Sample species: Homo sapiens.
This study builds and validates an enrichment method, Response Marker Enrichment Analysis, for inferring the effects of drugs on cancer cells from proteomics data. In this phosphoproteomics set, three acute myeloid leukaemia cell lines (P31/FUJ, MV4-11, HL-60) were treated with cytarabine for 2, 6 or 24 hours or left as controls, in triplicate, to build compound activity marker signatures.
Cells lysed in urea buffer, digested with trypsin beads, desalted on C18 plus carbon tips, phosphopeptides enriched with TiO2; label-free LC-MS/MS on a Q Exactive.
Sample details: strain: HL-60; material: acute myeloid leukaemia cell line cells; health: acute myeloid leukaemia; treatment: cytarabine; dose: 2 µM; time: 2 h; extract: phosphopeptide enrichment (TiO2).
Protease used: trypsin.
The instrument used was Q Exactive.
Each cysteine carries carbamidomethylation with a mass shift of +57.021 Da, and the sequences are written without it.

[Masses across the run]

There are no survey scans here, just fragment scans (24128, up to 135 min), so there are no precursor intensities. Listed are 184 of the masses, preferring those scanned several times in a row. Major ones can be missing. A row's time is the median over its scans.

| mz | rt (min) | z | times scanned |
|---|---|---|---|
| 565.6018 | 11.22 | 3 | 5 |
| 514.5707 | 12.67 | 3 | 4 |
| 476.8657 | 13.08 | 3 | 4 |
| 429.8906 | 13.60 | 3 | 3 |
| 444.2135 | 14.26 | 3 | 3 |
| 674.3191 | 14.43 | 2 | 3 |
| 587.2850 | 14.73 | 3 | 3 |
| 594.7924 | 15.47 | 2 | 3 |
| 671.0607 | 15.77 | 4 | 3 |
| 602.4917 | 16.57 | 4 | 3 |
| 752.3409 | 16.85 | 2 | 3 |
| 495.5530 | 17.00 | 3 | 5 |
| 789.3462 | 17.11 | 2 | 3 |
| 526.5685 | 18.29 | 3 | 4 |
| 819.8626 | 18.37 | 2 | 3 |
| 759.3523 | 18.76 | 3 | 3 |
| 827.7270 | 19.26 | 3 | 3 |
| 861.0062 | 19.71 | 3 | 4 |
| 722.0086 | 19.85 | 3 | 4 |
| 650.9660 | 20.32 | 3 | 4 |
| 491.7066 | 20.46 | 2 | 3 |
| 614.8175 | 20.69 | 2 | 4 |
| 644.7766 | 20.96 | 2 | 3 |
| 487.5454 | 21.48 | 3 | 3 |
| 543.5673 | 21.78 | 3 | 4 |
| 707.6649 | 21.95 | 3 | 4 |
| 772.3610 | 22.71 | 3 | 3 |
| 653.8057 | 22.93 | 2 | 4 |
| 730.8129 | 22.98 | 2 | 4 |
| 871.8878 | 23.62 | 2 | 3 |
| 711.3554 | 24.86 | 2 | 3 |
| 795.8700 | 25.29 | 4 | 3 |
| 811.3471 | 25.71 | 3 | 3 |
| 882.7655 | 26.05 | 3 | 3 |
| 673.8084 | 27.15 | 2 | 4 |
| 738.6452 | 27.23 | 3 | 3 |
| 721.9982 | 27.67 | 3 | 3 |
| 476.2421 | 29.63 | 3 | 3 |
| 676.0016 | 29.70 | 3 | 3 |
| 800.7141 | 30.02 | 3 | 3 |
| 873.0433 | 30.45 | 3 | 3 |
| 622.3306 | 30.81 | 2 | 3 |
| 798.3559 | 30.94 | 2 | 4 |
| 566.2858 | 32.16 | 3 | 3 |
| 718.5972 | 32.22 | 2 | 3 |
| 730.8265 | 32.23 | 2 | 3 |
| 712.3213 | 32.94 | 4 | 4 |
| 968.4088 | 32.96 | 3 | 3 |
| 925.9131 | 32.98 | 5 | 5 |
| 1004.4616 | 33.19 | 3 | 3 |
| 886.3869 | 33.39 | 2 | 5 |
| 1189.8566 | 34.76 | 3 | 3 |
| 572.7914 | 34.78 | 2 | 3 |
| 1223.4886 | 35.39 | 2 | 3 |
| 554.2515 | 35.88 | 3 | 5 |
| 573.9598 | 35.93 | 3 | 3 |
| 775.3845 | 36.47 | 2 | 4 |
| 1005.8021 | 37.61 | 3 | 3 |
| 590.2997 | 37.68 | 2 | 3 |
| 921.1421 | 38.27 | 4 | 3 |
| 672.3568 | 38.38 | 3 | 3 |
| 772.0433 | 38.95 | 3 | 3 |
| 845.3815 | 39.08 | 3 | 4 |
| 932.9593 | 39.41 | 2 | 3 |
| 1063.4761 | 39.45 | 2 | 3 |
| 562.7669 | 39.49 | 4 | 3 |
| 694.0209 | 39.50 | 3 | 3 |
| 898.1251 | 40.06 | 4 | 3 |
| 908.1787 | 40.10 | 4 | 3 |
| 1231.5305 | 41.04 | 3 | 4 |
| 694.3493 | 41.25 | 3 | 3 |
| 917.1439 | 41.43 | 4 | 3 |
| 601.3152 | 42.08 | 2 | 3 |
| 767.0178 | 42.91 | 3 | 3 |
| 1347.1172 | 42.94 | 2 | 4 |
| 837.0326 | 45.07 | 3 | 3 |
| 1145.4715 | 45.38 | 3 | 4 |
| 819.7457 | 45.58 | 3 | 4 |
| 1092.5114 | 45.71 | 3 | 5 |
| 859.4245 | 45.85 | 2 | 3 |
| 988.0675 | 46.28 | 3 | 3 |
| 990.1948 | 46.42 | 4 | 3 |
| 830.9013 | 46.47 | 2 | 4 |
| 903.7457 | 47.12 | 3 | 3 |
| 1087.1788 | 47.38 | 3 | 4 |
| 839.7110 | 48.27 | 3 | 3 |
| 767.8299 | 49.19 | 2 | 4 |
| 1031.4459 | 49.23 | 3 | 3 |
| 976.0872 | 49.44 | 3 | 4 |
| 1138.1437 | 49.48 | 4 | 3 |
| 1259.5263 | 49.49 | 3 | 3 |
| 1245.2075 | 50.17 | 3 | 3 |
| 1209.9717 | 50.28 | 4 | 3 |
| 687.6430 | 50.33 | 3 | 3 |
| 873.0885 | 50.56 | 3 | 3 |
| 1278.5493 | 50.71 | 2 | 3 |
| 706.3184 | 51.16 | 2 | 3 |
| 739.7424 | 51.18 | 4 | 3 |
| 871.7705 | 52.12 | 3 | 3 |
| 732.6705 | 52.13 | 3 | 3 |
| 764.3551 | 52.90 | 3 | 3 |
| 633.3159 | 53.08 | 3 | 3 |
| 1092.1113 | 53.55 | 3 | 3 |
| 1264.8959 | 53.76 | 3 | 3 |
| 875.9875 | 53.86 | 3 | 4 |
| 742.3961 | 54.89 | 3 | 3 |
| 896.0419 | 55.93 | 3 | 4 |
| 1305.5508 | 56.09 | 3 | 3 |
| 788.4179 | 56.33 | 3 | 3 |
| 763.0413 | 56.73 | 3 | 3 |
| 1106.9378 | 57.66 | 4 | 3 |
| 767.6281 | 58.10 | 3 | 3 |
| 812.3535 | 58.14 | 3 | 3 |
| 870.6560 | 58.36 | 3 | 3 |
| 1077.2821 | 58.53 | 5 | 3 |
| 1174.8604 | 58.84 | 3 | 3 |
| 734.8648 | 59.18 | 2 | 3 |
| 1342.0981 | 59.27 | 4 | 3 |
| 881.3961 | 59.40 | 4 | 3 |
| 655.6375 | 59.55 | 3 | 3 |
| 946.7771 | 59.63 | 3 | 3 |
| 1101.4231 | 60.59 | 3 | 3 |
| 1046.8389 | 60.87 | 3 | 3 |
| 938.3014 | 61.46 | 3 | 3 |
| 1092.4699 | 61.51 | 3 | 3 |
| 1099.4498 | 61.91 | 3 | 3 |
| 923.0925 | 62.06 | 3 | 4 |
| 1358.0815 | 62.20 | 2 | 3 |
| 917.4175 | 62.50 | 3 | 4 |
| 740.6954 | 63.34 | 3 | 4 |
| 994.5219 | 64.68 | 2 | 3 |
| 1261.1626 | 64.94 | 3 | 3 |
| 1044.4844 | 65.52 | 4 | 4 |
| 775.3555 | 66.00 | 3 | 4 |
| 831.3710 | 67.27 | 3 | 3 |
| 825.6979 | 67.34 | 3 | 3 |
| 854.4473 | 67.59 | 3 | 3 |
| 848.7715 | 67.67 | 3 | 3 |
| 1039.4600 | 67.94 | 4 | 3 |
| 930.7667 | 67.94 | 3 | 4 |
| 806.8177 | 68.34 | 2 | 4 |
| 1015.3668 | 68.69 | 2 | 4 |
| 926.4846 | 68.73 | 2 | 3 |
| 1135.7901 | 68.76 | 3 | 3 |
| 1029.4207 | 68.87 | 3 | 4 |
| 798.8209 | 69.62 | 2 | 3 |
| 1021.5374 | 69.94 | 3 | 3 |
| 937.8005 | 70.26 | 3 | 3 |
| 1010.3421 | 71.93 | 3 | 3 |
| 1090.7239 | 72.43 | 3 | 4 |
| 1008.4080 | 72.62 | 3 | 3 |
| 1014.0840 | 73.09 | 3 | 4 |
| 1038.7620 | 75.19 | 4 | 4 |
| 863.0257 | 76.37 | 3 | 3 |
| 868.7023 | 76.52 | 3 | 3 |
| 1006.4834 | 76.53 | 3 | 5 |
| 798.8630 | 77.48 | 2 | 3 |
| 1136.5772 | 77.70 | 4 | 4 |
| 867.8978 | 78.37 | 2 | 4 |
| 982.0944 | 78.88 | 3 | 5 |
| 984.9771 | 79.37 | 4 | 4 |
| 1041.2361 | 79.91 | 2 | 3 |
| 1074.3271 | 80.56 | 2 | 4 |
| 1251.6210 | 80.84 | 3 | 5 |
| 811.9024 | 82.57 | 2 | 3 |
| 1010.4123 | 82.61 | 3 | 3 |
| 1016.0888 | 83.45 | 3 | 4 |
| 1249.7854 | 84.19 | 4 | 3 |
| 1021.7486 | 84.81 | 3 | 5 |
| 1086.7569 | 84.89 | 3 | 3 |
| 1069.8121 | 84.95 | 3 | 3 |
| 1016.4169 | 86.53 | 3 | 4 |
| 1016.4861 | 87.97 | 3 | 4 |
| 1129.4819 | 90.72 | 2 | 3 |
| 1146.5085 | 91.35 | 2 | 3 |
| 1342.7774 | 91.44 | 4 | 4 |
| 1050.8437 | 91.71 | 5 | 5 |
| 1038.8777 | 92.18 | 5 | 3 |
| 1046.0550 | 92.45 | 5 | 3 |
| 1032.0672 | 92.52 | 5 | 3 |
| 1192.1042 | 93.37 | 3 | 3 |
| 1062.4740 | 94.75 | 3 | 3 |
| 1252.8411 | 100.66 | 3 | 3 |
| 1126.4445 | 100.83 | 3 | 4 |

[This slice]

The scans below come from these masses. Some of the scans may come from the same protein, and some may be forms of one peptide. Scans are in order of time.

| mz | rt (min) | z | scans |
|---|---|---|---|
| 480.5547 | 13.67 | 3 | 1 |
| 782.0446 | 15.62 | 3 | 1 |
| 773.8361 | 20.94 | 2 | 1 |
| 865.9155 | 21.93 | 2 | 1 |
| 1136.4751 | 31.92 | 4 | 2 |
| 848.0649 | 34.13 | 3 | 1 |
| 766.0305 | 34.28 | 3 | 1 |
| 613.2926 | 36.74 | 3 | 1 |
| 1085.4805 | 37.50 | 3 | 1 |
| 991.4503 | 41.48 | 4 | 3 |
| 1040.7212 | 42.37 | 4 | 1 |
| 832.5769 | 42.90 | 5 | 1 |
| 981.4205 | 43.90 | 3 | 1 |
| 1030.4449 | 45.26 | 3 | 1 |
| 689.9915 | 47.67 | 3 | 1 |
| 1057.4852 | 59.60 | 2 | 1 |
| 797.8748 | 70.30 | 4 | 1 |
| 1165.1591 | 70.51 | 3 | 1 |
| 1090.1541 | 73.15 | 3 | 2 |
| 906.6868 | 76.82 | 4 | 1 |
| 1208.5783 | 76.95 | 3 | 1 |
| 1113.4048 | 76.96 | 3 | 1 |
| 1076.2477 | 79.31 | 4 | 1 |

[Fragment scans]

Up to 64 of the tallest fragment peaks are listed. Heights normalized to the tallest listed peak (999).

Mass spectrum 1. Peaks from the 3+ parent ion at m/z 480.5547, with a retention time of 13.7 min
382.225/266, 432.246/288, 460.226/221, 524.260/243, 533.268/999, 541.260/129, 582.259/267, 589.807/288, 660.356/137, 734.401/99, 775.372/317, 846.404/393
Putative peptide: YLQLDFEGVLY[Phospho]
Confidence: 60%
Close rivals: another sequence or form (40%)
Assignments: none made

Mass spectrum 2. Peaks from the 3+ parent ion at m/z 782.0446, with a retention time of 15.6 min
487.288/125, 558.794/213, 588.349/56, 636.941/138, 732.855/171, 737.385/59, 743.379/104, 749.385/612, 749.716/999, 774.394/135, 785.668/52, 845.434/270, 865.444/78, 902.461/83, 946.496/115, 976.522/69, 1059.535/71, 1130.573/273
Putative peptide: KGEQGGPPPKAS[Phospho]PSTAGETPSGVK
Confidence: 90%
Assignments: 487.29 [y5]; 558.79 [b12-H3PO4^2+]; 749.39 [prec-H3PO4^3+]; 749.72 [prec-H3PO4^3+ 13C]; 774.39 [y8]; 845.43 [y9]; 902.46 [y20-H3PO4^2+]; 946.50 [y10]; 976.52 [b10]; 1059.54 [y23-H3PO4^2+]; 1130.57 [y12]

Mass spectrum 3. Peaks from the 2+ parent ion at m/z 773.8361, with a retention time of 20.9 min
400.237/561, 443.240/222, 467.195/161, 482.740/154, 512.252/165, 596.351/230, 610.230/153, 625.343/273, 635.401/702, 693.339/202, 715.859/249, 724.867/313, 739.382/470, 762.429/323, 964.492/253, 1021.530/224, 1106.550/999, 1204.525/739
Putative peptide: SPASPSCPS[Phospho]PVPQR
Confidence: 85%
Close rivals: SPASPS[Phospho]CPSPVPQR (5%)
Assignments (top candidate): 400.24 [y3]; 596.35 [y5]; 762.43 [y7-H3PO4]; 1106.55 [y10-H3PO4]; 1204.53 [y10]

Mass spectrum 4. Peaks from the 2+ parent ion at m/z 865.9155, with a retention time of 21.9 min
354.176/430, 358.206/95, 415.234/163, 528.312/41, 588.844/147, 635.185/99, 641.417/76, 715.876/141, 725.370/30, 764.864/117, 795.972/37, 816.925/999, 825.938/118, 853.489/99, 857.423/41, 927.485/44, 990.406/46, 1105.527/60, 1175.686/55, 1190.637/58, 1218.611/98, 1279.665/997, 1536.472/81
Putative peptide: RQS[Phospho]PPASGEVNLGPNK
Confidence: 85%
Close rivals: another sequence or form (15%)
Assignments: 358.21 [y3]; 415.23 [y4]; 528.31 [y5]; 816.93 [prec-H3PO4^2+]; 927.49 [y9]; 990.41 [b9]; 1105.53 [b11-H3PO4]; 1218.61 [b12-H3PO4]; 1279.67 [y13]

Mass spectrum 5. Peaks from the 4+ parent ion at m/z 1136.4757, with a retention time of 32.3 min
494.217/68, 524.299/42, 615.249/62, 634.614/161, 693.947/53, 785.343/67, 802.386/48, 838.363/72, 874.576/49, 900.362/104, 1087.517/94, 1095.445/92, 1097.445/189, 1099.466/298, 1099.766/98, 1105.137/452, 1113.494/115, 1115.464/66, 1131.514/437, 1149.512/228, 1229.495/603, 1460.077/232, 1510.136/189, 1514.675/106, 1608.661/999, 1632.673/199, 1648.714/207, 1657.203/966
Putative peptide: RQS[Phospho]GLYDSQNPPTVNNCAQDRESPDGSYTEEQSQESEMK at M+1
Confidence: 85%
Close rivals: another sequence or form (15%)
Assignments: 524.30 [b5-H3PO4]; 615.25 [b10^2+]; 785.34 [b6]; 802.39 [b7-H3PO4]; 838.36 [y7]; 900.36 [b7]; 1095.45 [y9]; 1097.45 [b9-H2O]; 1105.14 [y29^3+]; 1115.46 [b9]; 1131.51 [b10-H3PO4]; 1229.50 [b10]; 1460.08 [y25^2+]; 1608.66 [y28^2+]; 1632.67 [y14]; 1648.71 [y29-NH3^2+]; 1657.20 [y29^2+]

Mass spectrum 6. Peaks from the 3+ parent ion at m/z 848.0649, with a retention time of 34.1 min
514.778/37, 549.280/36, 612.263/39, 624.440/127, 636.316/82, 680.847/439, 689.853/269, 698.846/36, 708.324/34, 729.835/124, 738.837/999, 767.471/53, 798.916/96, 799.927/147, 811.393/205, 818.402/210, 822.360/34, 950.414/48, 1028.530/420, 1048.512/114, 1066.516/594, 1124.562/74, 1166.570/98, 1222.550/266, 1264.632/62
Putative peptide: KAPAGQEEPGTPPSS[Phospho]PLSAEQLDR
Confidence: 55%
Close rivals: another sequence or form (45%)
Assignments: 514.78 [y9^2+]; 549.28 [y10-H3PO4^2+]; 612.26 [int PAGQEE]; 689.85 [y13-H3PO4^2+]; 729.84 [y13-H2O^2+]; 738.84 [y13^2+]; 811.39 [b8]; 818.40 [y7]; 1028.53 [y9]; 1048.51 [b11-H2O]; 1066.52 [b11]

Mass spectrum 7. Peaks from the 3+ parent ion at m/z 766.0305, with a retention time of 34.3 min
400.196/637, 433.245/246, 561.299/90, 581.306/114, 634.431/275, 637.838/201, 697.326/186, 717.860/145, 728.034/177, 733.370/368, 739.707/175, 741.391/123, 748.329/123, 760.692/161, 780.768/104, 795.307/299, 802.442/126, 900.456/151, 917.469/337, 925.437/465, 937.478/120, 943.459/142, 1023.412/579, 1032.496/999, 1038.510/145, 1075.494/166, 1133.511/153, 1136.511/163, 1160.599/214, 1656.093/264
Putative peptide: RSSS[Phospho]PAELDLKDDLQQTQGK
Confidence: 75%
Close rivals: RSS[Phospho]SPAELDLKDDLQQTQGK (10%); RS[Phospho]SSPAELDLKDDLQQTQGK (10%)
Assignments (top candidate): 400.20 [b4-H3PO4]; 433.25 [y4]; 561.30 [y5]; 697.33 [b7-H3PO4]; 733.37 [prec-H3PO4^3+]; 795.31 [b7]; 802.44 [y7]; 900.46 [y8-NH3]; 917.47 [y8]; 925.44 [b9-H3PO4]; 1023.41 [b9]; 1032.50 [y9]; 1038.51 [b10-H3PO4]; 1075.49 [b19^2+]; 1136.51 [b10]; 1160.60 [y10]

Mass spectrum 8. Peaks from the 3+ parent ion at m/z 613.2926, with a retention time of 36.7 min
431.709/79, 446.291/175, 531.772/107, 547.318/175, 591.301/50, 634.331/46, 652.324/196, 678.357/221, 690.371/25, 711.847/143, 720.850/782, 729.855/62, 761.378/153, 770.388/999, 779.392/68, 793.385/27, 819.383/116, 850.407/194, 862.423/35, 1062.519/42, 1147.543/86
Putative peptide: SLVHRLS[Phospho]DGDMTSALR
Confidence: 98%
Assignments: 531.77 [b10-H3PO4^2+]; 547.32 [y5]; 652.32 [y12-H3PO4^2+]; 678.36 [y6]; 720.85 [y13-H3PO4^2+]; 770.39 [y14-H3PO4^2+]; 793.39 [y7]; 850.41 [y8]; 1147.54 [y11-H3PO4]

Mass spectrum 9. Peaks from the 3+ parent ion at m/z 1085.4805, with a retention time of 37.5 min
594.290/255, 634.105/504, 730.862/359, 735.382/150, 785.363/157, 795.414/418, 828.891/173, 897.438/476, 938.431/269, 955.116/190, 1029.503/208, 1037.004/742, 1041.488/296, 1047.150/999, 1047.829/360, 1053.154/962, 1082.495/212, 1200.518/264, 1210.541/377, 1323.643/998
Putative peptide: YISGPHELSTS[Phospho]QNDNAHLQCSLQTTMNK
Confidence: 25%
Close rivals: YISGPHELS[Phospho]TSQNDNAHLQCSLQTTMNK (15%); YISGPHELST[Phospho]SQNDNAHLQCSLQTTMNK (15%); another sequence or form (45%)
Assignments (top candidate): 594.29 [y5]; 730.86 [y12^2+]; 897.44 [b8]; 1082.50 [y9]; 1210.54 [y10]; 1323.64 [y11]

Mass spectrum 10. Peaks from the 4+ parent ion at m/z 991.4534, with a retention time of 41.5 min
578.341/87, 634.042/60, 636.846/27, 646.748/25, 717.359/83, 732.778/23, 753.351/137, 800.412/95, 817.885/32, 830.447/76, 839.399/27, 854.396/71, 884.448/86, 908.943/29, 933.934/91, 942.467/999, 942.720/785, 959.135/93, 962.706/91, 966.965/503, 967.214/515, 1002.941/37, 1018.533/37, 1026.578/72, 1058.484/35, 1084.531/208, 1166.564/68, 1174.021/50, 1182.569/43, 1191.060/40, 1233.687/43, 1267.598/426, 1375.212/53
Putative peptide: NRPPLPAGTNSKGPPDFSS[Phospho]DEEREPT[Phospho]PVLGSGAAAAGR
Confidence: 10%
Close rivals: NRPPLPAGTNSKGPPDFS[Phospho]SDEEREPT[Phospho]PVLGSGAAAAGR (10%); NRPPLPAGTNSKGPPDFS[Phospho]S[Phospho]DEEREPTPVLGSGAAAAGR (10%); NRPPLPAGTNS[Phospho]KGPPDFSSDEEREPT[Phospho]PVLGSGAAAAGR (5%); another sequence or form (65%)
Assignments (top candidate): 578.34 [b5]; 636.85 [b13-H2O^2+]; 717.36 [y9]; 800.41 [b16^2+]; 830.45 [y10]; 908.94 [b18-NH3^2+]; 966.97 [prec-H3PO4^4+]; 967.21 [prec-H3PO4^4+ 13C]; 1018.53 [b10]; 1026.58 [y12]; 1058.48 [b20^2+]; 1233.69 [b12]

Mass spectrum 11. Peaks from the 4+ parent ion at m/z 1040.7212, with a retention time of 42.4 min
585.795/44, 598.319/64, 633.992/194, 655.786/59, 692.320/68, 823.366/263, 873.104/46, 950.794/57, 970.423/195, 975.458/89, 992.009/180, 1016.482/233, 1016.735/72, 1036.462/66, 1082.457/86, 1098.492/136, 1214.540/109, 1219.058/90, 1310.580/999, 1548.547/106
Putative peptide: KPS[Phospho]GLN[Deamidated]GEASKSQEMVHLVNKESSETPDQFMTADETR at M+1
Confidence: 20%
Close rivals: KPSGLNGEASKSQEMVHLVNKESS[Phospho]ETPDQFMTADETR at M+2 (5%); KPSGLNGEASKSQEMVHLVNKESSET[Phospho]PDQFMTADETR at M+2 (5%); KPSGLNGEASKSQEMVHLVNKES[Phospho]SETPDQFMTADETR at M+2 (5%); another sequence or form (65%)
Assignments (top candidate): 655.79 [y11^2+]; 692.32 [y6]; 823.37 [y7]; 970.42 [y8]; 1098.49 [y9]; 1310.58 [y11]

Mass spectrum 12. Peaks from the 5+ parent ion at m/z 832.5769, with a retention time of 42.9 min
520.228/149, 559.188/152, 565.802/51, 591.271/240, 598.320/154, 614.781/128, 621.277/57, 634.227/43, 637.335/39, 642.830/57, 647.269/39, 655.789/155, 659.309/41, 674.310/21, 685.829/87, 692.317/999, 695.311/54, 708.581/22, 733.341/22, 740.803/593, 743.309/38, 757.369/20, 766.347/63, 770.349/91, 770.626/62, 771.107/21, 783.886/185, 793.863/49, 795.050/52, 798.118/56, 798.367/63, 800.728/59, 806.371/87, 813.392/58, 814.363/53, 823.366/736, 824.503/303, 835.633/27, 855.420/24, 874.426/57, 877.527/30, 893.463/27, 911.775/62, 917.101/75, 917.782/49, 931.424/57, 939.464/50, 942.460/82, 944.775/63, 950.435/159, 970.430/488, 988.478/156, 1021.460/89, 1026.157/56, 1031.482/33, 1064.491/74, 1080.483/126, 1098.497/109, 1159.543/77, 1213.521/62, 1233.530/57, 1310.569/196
Putative peptide: KPSGLN[Deamidated]GEASKSQEMVHLVNKES[Phospho]SETPDQFMTADETR
Confidence: 90%
Assignments: 520.23 [y4]; 591.27 [y5]; 598.32 [b6]; 637.34 [b7-H2O]; 647.27 [y11-NH3^2+]; 655.79 [y11^2+]; 674.31 [y6-H2O]; 692.32 [y6]; 814.36 [y14^2+]; 823.37 [y7]; 855.42 [b9]; 939.46 [b18-NH3^2+]; 942.46 [b10]; 950.44 [b26^3+]; 970.43 [y8]; 1080.48 [y9-H2O]; 1098.50 [y9]; 1213.52 [y10]; 1310.57 [y11]

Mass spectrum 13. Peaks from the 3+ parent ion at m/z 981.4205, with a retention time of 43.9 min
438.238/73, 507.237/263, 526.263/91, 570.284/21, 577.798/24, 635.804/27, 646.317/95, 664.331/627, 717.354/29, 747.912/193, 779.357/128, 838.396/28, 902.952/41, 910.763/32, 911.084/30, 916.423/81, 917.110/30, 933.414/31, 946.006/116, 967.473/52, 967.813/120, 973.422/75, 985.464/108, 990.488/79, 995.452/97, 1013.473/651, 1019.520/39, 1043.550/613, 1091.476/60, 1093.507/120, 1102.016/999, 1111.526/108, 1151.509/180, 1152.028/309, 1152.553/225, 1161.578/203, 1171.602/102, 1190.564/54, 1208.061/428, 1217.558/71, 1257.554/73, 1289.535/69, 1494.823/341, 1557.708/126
Putative peptide: SGGLQT[Phospho]PECLSREGS[Phospho]PIPHDPEFGSK
Confidence: 35%
Close rivals: S[Phospho]GGLQTPECLSREGS[Phospho]PIPHDPEFGSK (15%); SGGLQT[Phospho]PECLS[Phospho]REGSPIPHDPEFGSK (5%); another sequence or form (45%)
Assignments (top candidate): 438.24 [y4]; 507.24 [y9^2+]; 526.26 [b6-H3PO4]; 646.32 [y6-H2O]; 664.33 [y6]; 779.36 [y7]; 916.42 [y8]; 995.45 [y9-H2O]; 1013.47 [y9]; 1151.51 [y20-NH3^2+]

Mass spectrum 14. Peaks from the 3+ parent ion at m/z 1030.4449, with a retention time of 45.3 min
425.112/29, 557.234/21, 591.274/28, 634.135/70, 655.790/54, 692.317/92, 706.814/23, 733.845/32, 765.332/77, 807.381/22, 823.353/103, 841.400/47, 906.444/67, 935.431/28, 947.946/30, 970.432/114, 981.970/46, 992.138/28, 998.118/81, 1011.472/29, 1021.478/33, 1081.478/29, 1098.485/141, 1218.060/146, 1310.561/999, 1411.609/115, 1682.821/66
Relative to scan 12, the neutral mass is about 1069.54 Da lighter. Shared peaks include scan 12's y5, y6, y7, y8, y9, y11 and y11^2+.
Putative peptide: S[Phospho]QEMVHLVNKESSETPDQFMTADETR
Confidence: 90%
Assignments: 425.11 [b3]; 557.23 [b5-H3PO4]; 591.27 [y5]; 655.79 [y11^2+]; 692.32 [y6]; 807.38 [b7-H3PO4]; 823.35 [y7]; 841.40 [b15-H3PO4^2+]; 906.44 [b8-H3PO4]; 970.43 [y8]; 1011.47 [b18-H3PO4^2+]; 1081.48 [y9-NH3]; 1098.49 [y9]; 1218.06 [y21^2+]; 1310.56 [y11]; 1411.61 [y12]

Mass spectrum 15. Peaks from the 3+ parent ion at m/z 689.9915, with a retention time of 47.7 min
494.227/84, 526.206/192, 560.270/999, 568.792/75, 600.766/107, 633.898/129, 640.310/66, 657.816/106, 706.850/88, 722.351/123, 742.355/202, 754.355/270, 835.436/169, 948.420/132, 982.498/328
Putative peptide: HLNEIDLFHCIDPNDSK at M+1
Confidence: 90%
Assignments: 494.23 [b4]; 560.27 [y5]; 640.31 [b10^2+]; 722.35 [b6]; 754.36 [b12^2+]; 835.44 [b7]; 948.42 [y8]; 982.50 [b8]

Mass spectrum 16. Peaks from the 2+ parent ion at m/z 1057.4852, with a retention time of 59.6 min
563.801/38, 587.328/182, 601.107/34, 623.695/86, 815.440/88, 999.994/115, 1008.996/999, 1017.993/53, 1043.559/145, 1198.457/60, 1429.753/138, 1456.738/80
Putative peptide: KGSMS[Phospho]DSANILDEVPFPAR
Confidence: 20%
Close rivals: KGSMSDS[Phospho]ANILDEVPFPAR (20%); KGS[Phospho]MSDSANILDEVPFPAR (20%); another sequence or form (40%)
Assignments (top candidate): 587.33 [y5]; 815.44 [y7]; 1043.56 [y9]

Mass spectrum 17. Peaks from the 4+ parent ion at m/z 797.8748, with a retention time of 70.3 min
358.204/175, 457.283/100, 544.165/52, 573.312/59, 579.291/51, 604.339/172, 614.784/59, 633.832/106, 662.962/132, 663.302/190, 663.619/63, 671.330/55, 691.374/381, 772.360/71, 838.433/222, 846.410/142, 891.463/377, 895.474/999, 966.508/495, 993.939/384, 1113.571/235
Putative peptide: ARLS[Phospho]YSDKNLIDSMDQSAFAGFSFVNPK
Confidence: 60%
Close rivals: ARLSYS[Phospho]DKNLIDSMDQSAFAGFSFVNPK (25%); another sequence or form (15%)
Assignments (top candidate): 358.20 [y3]; 457.28 [y4]; 573.31 [b5-H3PO4]; 604.34 [y5]; 614.78 [b10^2+]; 671.33 [b11^2+]; 691.37 [y6]; 772.36 [b13^2+]; 838.43 [y7]; 846.41 [b15-H3PO4^2+]; 895.47 [y8]; 966.51 [y9]; 993.94 [b17-H2O^2+]; 1113.57 [y10]

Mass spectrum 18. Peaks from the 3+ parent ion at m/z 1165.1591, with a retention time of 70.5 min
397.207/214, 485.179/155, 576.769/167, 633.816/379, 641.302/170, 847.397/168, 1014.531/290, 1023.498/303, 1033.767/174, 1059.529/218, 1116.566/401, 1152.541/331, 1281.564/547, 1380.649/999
Putative peptide: KAPEPEEEIEEVEES[Phospho]EDEGEDPALDSLSQAI
Confidence: 35%
Close rivals: KAPEPEEEIEEVEESEDEGEDPALDSLS[Phospho]QAI (10%); KAPEPEEEIEEVEESEDEGEDPALDS[Phospho]LSQAI (10%); another sequence or form (45%)
Assignments (top candidate): 397.21 [int DPAL]; 576.77 [b10^2+]; 641.30 [b11^2+]; 1014.53 [y10]; 1023.50 [b9]; 1152.54 [b10]; 1281.56 [b11]; 1380.65 [b12]

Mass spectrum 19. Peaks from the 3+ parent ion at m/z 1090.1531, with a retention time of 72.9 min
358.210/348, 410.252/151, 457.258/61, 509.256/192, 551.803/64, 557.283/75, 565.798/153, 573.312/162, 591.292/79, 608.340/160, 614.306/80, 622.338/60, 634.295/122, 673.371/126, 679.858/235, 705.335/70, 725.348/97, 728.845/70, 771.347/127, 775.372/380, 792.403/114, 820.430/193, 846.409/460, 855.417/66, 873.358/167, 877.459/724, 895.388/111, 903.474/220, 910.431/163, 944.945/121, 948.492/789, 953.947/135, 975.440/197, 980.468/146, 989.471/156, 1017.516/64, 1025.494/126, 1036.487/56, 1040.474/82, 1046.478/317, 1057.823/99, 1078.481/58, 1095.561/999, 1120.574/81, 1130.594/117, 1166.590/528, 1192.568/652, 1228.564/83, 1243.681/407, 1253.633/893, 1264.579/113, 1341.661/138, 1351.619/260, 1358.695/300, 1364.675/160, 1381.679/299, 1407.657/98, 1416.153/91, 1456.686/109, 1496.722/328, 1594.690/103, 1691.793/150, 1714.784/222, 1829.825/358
Putative peptide: ARLS[Phospho]YSDKNLIDSMDQSAFAGFS[Phospho]FVNPK
Confidence: 95%
Assignments: 358.21 [y3]; 410.25 [b4-H3PO4]; 509.26 [b9-H3PO4^2+]; 565.80 [b10-H3PO4^2+]; 573.31 [b5-H3PO4]; 622.34 [b11-H3PO4^2+]; 673.37 [y6-H3PO4]; 679.86 [b12-H3PO4^2+]; 728.85 [b12^2+]; 771.35 [y6]; 775.37 [b7-H3PO4]; 820.43 [y7-H3PO4]; 846.41 [b15-H3PO4^2+]; 873.36 [b7]; 877.46 [y8-H3PO4]; 895.39 [b15^2+]; 903.47 [b8-H3PO4]; 910.43 [b16-H3PO4^2+]; 948.49 [y9-H3PO4]; 953.95 [b17-H3PO4^2+]; 975.44 [y8]; 989.47 [b18-H3PO4^2+]; 1017.52 [b9-H3PO4]; 1046.48 [y9]; 1095.56 [y10-H3PO4]; 1130.59 [b10-H3PO4]; 1166.59 [y11-H3PO4]; 1228.56 [b10]; 1243.68 [b11-H3PO4]; 1253.63 [y12-H3PO4]; 1264.58 [y11]; 1341.66 [b11]; 1351.62 [y12]; 1358.70 [b12-H3PO4]; 1381.68 [y13-H3PO4]; 1456.69 [b12]; 1496.72 [y14-H3PO4]; 1594.69 [y14]; 1691.79 [b15-H3PO4]; 1714.78 [y16-H3PO4]; 1829.83 [y17-H3PO4]

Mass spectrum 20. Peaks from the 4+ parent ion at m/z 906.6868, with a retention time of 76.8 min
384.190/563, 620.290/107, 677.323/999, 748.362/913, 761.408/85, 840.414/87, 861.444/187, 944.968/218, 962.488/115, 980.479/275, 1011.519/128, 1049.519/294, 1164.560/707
Putative peptide: SQS[Phospho]VPASTGLGWGSGLVAPLQEGSIDSTLAGTQDTR
Confidence: 30%
Close rivals: S[Phospho]QSVPASTGLGWGSGLVAPLQEGSIDSTLAGTQDTR (30%); SQSVPAS[Phospho]TGLGWGSGLVAPLQEGSIDSTLAGTQDTR (10%); SQSVPASTGLGWGS[Phospho]GLVAPLQEGSIDSTLAGTQDTR (10%); another sequence or form (20%)
Assignments (top candidate): 384.19 [b4-H3PO4]; 620.29 [y5]; 677.32 [y6]; 748.36 [y7]; 861.44 [y8]; 944.97 [y18^2+]; 962.49 [y9]; 980.48 [y19^2+]; 1049.52 [y10]; 1164.56 [y11]

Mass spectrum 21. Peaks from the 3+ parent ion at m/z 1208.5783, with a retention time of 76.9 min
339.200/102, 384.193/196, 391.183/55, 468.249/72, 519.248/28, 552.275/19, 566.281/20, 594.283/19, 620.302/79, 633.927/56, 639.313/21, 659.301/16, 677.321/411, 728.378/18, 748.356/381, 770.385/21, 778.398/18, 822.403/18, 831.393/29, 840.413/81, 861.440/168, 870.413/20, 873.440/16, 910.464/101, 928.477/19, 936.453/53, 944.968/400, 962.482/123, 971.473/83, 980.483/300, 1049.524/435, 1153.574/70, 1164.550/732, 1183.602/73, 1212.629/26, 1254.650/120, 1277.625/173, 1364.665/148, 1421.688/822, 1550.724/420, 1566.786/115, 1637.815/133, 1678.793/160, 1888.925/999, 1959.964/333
Putative peptide: SQSVPASTGLGWGS[Phospho]GLVAPLQEGSIDSTLAGTQDTR
Confidence: 50%
Close rivals: S[Phospho]QSVPASTGLGWGSGLVAPLQEGSIDSTLAGTQDTR (15%); SQSVPAS[Phospho]TGLGWGSGLVAPLQEGSIDSTLAGTQDTR (10%); SQS[Phospho]VPASTGLGWGSGLVAPLQEGSIDSTLAGTQDTR (10%); another sequence or form (15%)
Assignments (top candidate): 339.20 [int PLQ]; 384.19 [b4-H2O]; 519.25 [y4]; 552.28 [b6-H2O]; 620.30 [y5]; 639.31 [y12^2+]; 659.30 [y6-H2O]; 677.32 [y6]; 748.36 [y7]; 831.39 [y16-NH3^2+]; 861.44 [y8]; 910.46 [b10-H2O]; 928.48 [b10]; 936.45 [y18-NH3^2+]; 944.97 [y18^2+]; 962.48 [y9]; 971.47 [y19-H2O^2+]; 980.48 [y19^2+]; 1049.52 [y10]; 1153.57 [b12-H2O]; 1164.55 [y11]; 1277.63 [y12]; 1364.67 [y13]; 1421.69 [y14]; 1550.72 [y15]; 1566.79 [b17-H3PO4]; 1637.82 [b18-H3PO4]; 1678.79 [y16]; 1888.93 [y18]; 1959.96 [y19]

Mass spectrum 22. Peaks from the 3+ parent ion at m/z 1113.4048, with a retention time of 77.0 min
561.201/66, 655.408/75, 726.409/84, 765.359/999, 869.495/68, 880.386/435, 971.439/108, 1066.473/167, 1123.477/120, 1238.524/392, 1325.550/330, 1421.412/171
Putative peptide: WEGGDS[Phospho]NSDDYDLESDM[Oxidation]SN[Deamidated]GWDPNEMFK at M+1
Confidence: 85%
Close rivals: another sequence or form (15%)
Assignments: 765.36 [y6]; 880.39 [y7]; 1066.47 [y8]; 1123.48 [y9]; 1238.52 [y10]; 1325.55 [y11]; 1421.41 [b12]

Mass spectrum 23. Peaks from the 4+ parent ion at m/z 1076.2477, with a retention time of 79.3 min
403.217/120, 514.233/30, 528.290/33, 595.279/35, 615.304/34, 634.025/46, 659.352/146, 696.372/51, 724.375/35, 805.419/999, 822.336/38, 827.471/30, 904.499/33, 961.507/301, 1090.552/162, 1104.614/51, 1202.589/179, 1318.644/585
Putative peptide: SVPTFTVIPEGPRS[Phospho]PS[Phospho]PLM[Oxidation]VVDNEEEPMEGVPLEQYR
Confidence: 15%
Close rivals: S[Phospho]VPTFTVIPEGPRSPS[Phospho]PLM[Oxidation]VVDNEEEPMEGVPLEQYR (10%); S[Phospho]VPTFTVIPEGPRS[Phospho]PSPLM[Oxidation]VVDNEEEPMEGVPLEQYR (10%); SVPT[Phospho]FTVIPEGPRSPS[Phospho]PLM[Oxidation]VVDNEEEPMEGVPLEQYR (5%); another sequence or form (60%)
Assignments (top candidate): 403.22 [y6^2+]; 514.23 [int PMEGV]; 595.28 [y4]; 805.42 [y6]; 827.47 [b8-H2O]; 961.51 [y8]; 1090.55 [y9]; 1318.64 [y11]

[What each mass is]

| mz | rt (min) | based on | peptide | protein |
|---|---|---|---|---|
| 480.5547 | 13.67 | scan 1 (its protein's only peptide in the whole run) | YLQLDFEGVLY[Phospho] (uncertain) | ASB10, if the peptide is right (rests on one peptide) |
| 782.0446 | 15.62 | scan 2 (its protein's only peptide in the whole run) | KGEQGGPPPKAS[Phospho]PSTAGETPSGVK | EIF2B4 (rests on one peptide) |
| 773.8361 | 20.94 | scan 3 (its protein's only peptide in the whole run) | SPASPSCPS[Phospho]PVPQR (site uncertain) | TBKBP1 (rests on one peptide) |
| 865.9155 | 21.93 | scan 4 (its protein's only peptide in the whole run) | RQS[Phospho]PPASGEVNLGPNK | RILPL2 (rests on one peptide) |
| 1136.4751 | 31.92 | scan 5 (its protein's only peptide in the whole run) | RQS[Phospho]GLYDSQNPPTVNNCAQDRESPDGSYTEEQSQESEMK at M+1 | FNBP1 (rests on one peptide) |
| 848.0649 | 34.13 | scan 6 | KAPAGQEEPGTPPSS[Phospho]PLSAEQLDR (uncertain) | UNG, if the peptide is right |
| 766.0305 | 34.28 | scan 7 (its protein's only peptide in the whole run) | RSSS[Phospho]PAELDLKDDLQQTQGK (site uncertain) | RALGAPA2 (rests on one peptide) |
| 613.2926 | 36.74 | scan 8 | SLVHRLS[Phospho]DGDMTSALR | ATRIP |
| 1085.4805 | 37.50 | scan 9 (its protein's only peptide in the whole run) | YISGPHELSTS[Phospho]QNDNAHLQCSLQTTMNK (only a guess) | CENPF, if the peptide is right (rests on one peptide) |
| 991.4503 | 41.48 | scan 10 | NRPPLPAGTNSKGPPDFSS[Phospho]DEEREPT[Phospho]PVLGSGAAAAGR (only a guess) | TMPO, if the peptide is right |
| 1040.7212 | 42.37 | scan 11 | KPS[Phospho]GLN[Deamidated]GEASKSQEMVHLVNKESSETPDQFMTADETR at M+1 (only a guess) | CD44, if the peptide is right |
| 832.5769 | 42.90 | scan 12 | KPSGLN[Deamidated]GEASKSQEMVHLVNKES[Phospho]SETPDQFMTADETR | CD44 |
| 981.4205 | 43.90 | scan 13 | SGGLQT[Phospho]PECLSREGS[Phospho]PIPHDPEFGSK (only a guess) | FOXK1, if the peptide is right |
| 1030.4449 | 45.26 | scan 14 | S[Phospho]QEMVHLVNKESSETPDQFMTADETR | CD44 |
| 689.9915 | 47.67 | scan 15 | HLNEIDLFHCIDPNDSK at M+1 | PTGES3 |
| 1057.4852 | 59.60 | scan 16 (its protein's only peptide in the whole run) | KGSMS[Phospho]DSANILDEVPFPAR (only a guess) | MLC1, if the peptide is right (rests on one peptide) |
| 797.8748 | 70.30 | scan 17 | ARLS[Phospho]YSDKNLIDSMDQSAFAGFSFVNPK (site uncertain) | PRKCD |
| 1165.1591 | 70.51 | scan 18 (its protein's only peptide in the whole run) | KAPEPEEEIEEVEES[Phospho]EDEGEDPALDSLSQAI (only a guess) | ZCRB1, if the peptide is right (rests on one peptide) |
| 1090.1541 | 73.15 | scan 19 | ARLS[Phospho]YSDKNLIDSMDQSAFAGFS[Phospho]FVNPK | PRKCD |
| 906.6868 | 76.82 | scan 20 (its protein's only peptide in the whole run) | SQS[Phospho]VPASTGLGWGSGLVAPLQEGSIDSTLAGTQDTR (only a guess) | NBEAL2, if the peptide is right (rests on one peptide) |
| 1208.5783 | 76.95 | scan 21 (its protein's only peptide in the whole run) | SQSVPASTGLGWGS[Phospho]GLVAPLQEGSIDSTLAGTQDTR (only a guess) | NBEAL2, if the peptide is right (rests on one peptide) |
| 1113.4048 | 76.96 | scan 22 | WEGGDS[Phospho]NSDDYDLESDM[Oxidation]SN[Deamidated]GWDPNEMFK at M+1 | ATXN2L |
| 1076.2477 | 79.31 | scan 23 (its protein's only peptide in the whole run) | SVPTFTVIPEGPRS[Phospho]PS[Phospho]PLM[Oxidation]VVDNEEEPMEGVPLEQYR (only a guess) | INO80B, if the peptide is right (rests on one peptide) |

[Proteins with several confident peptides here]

- Scans 12 and 14: 2 peptides of CD44 antigen (CD44, P16070). These scans cover residues 695-731 of its 742 residues. Scan 11 may belong here too.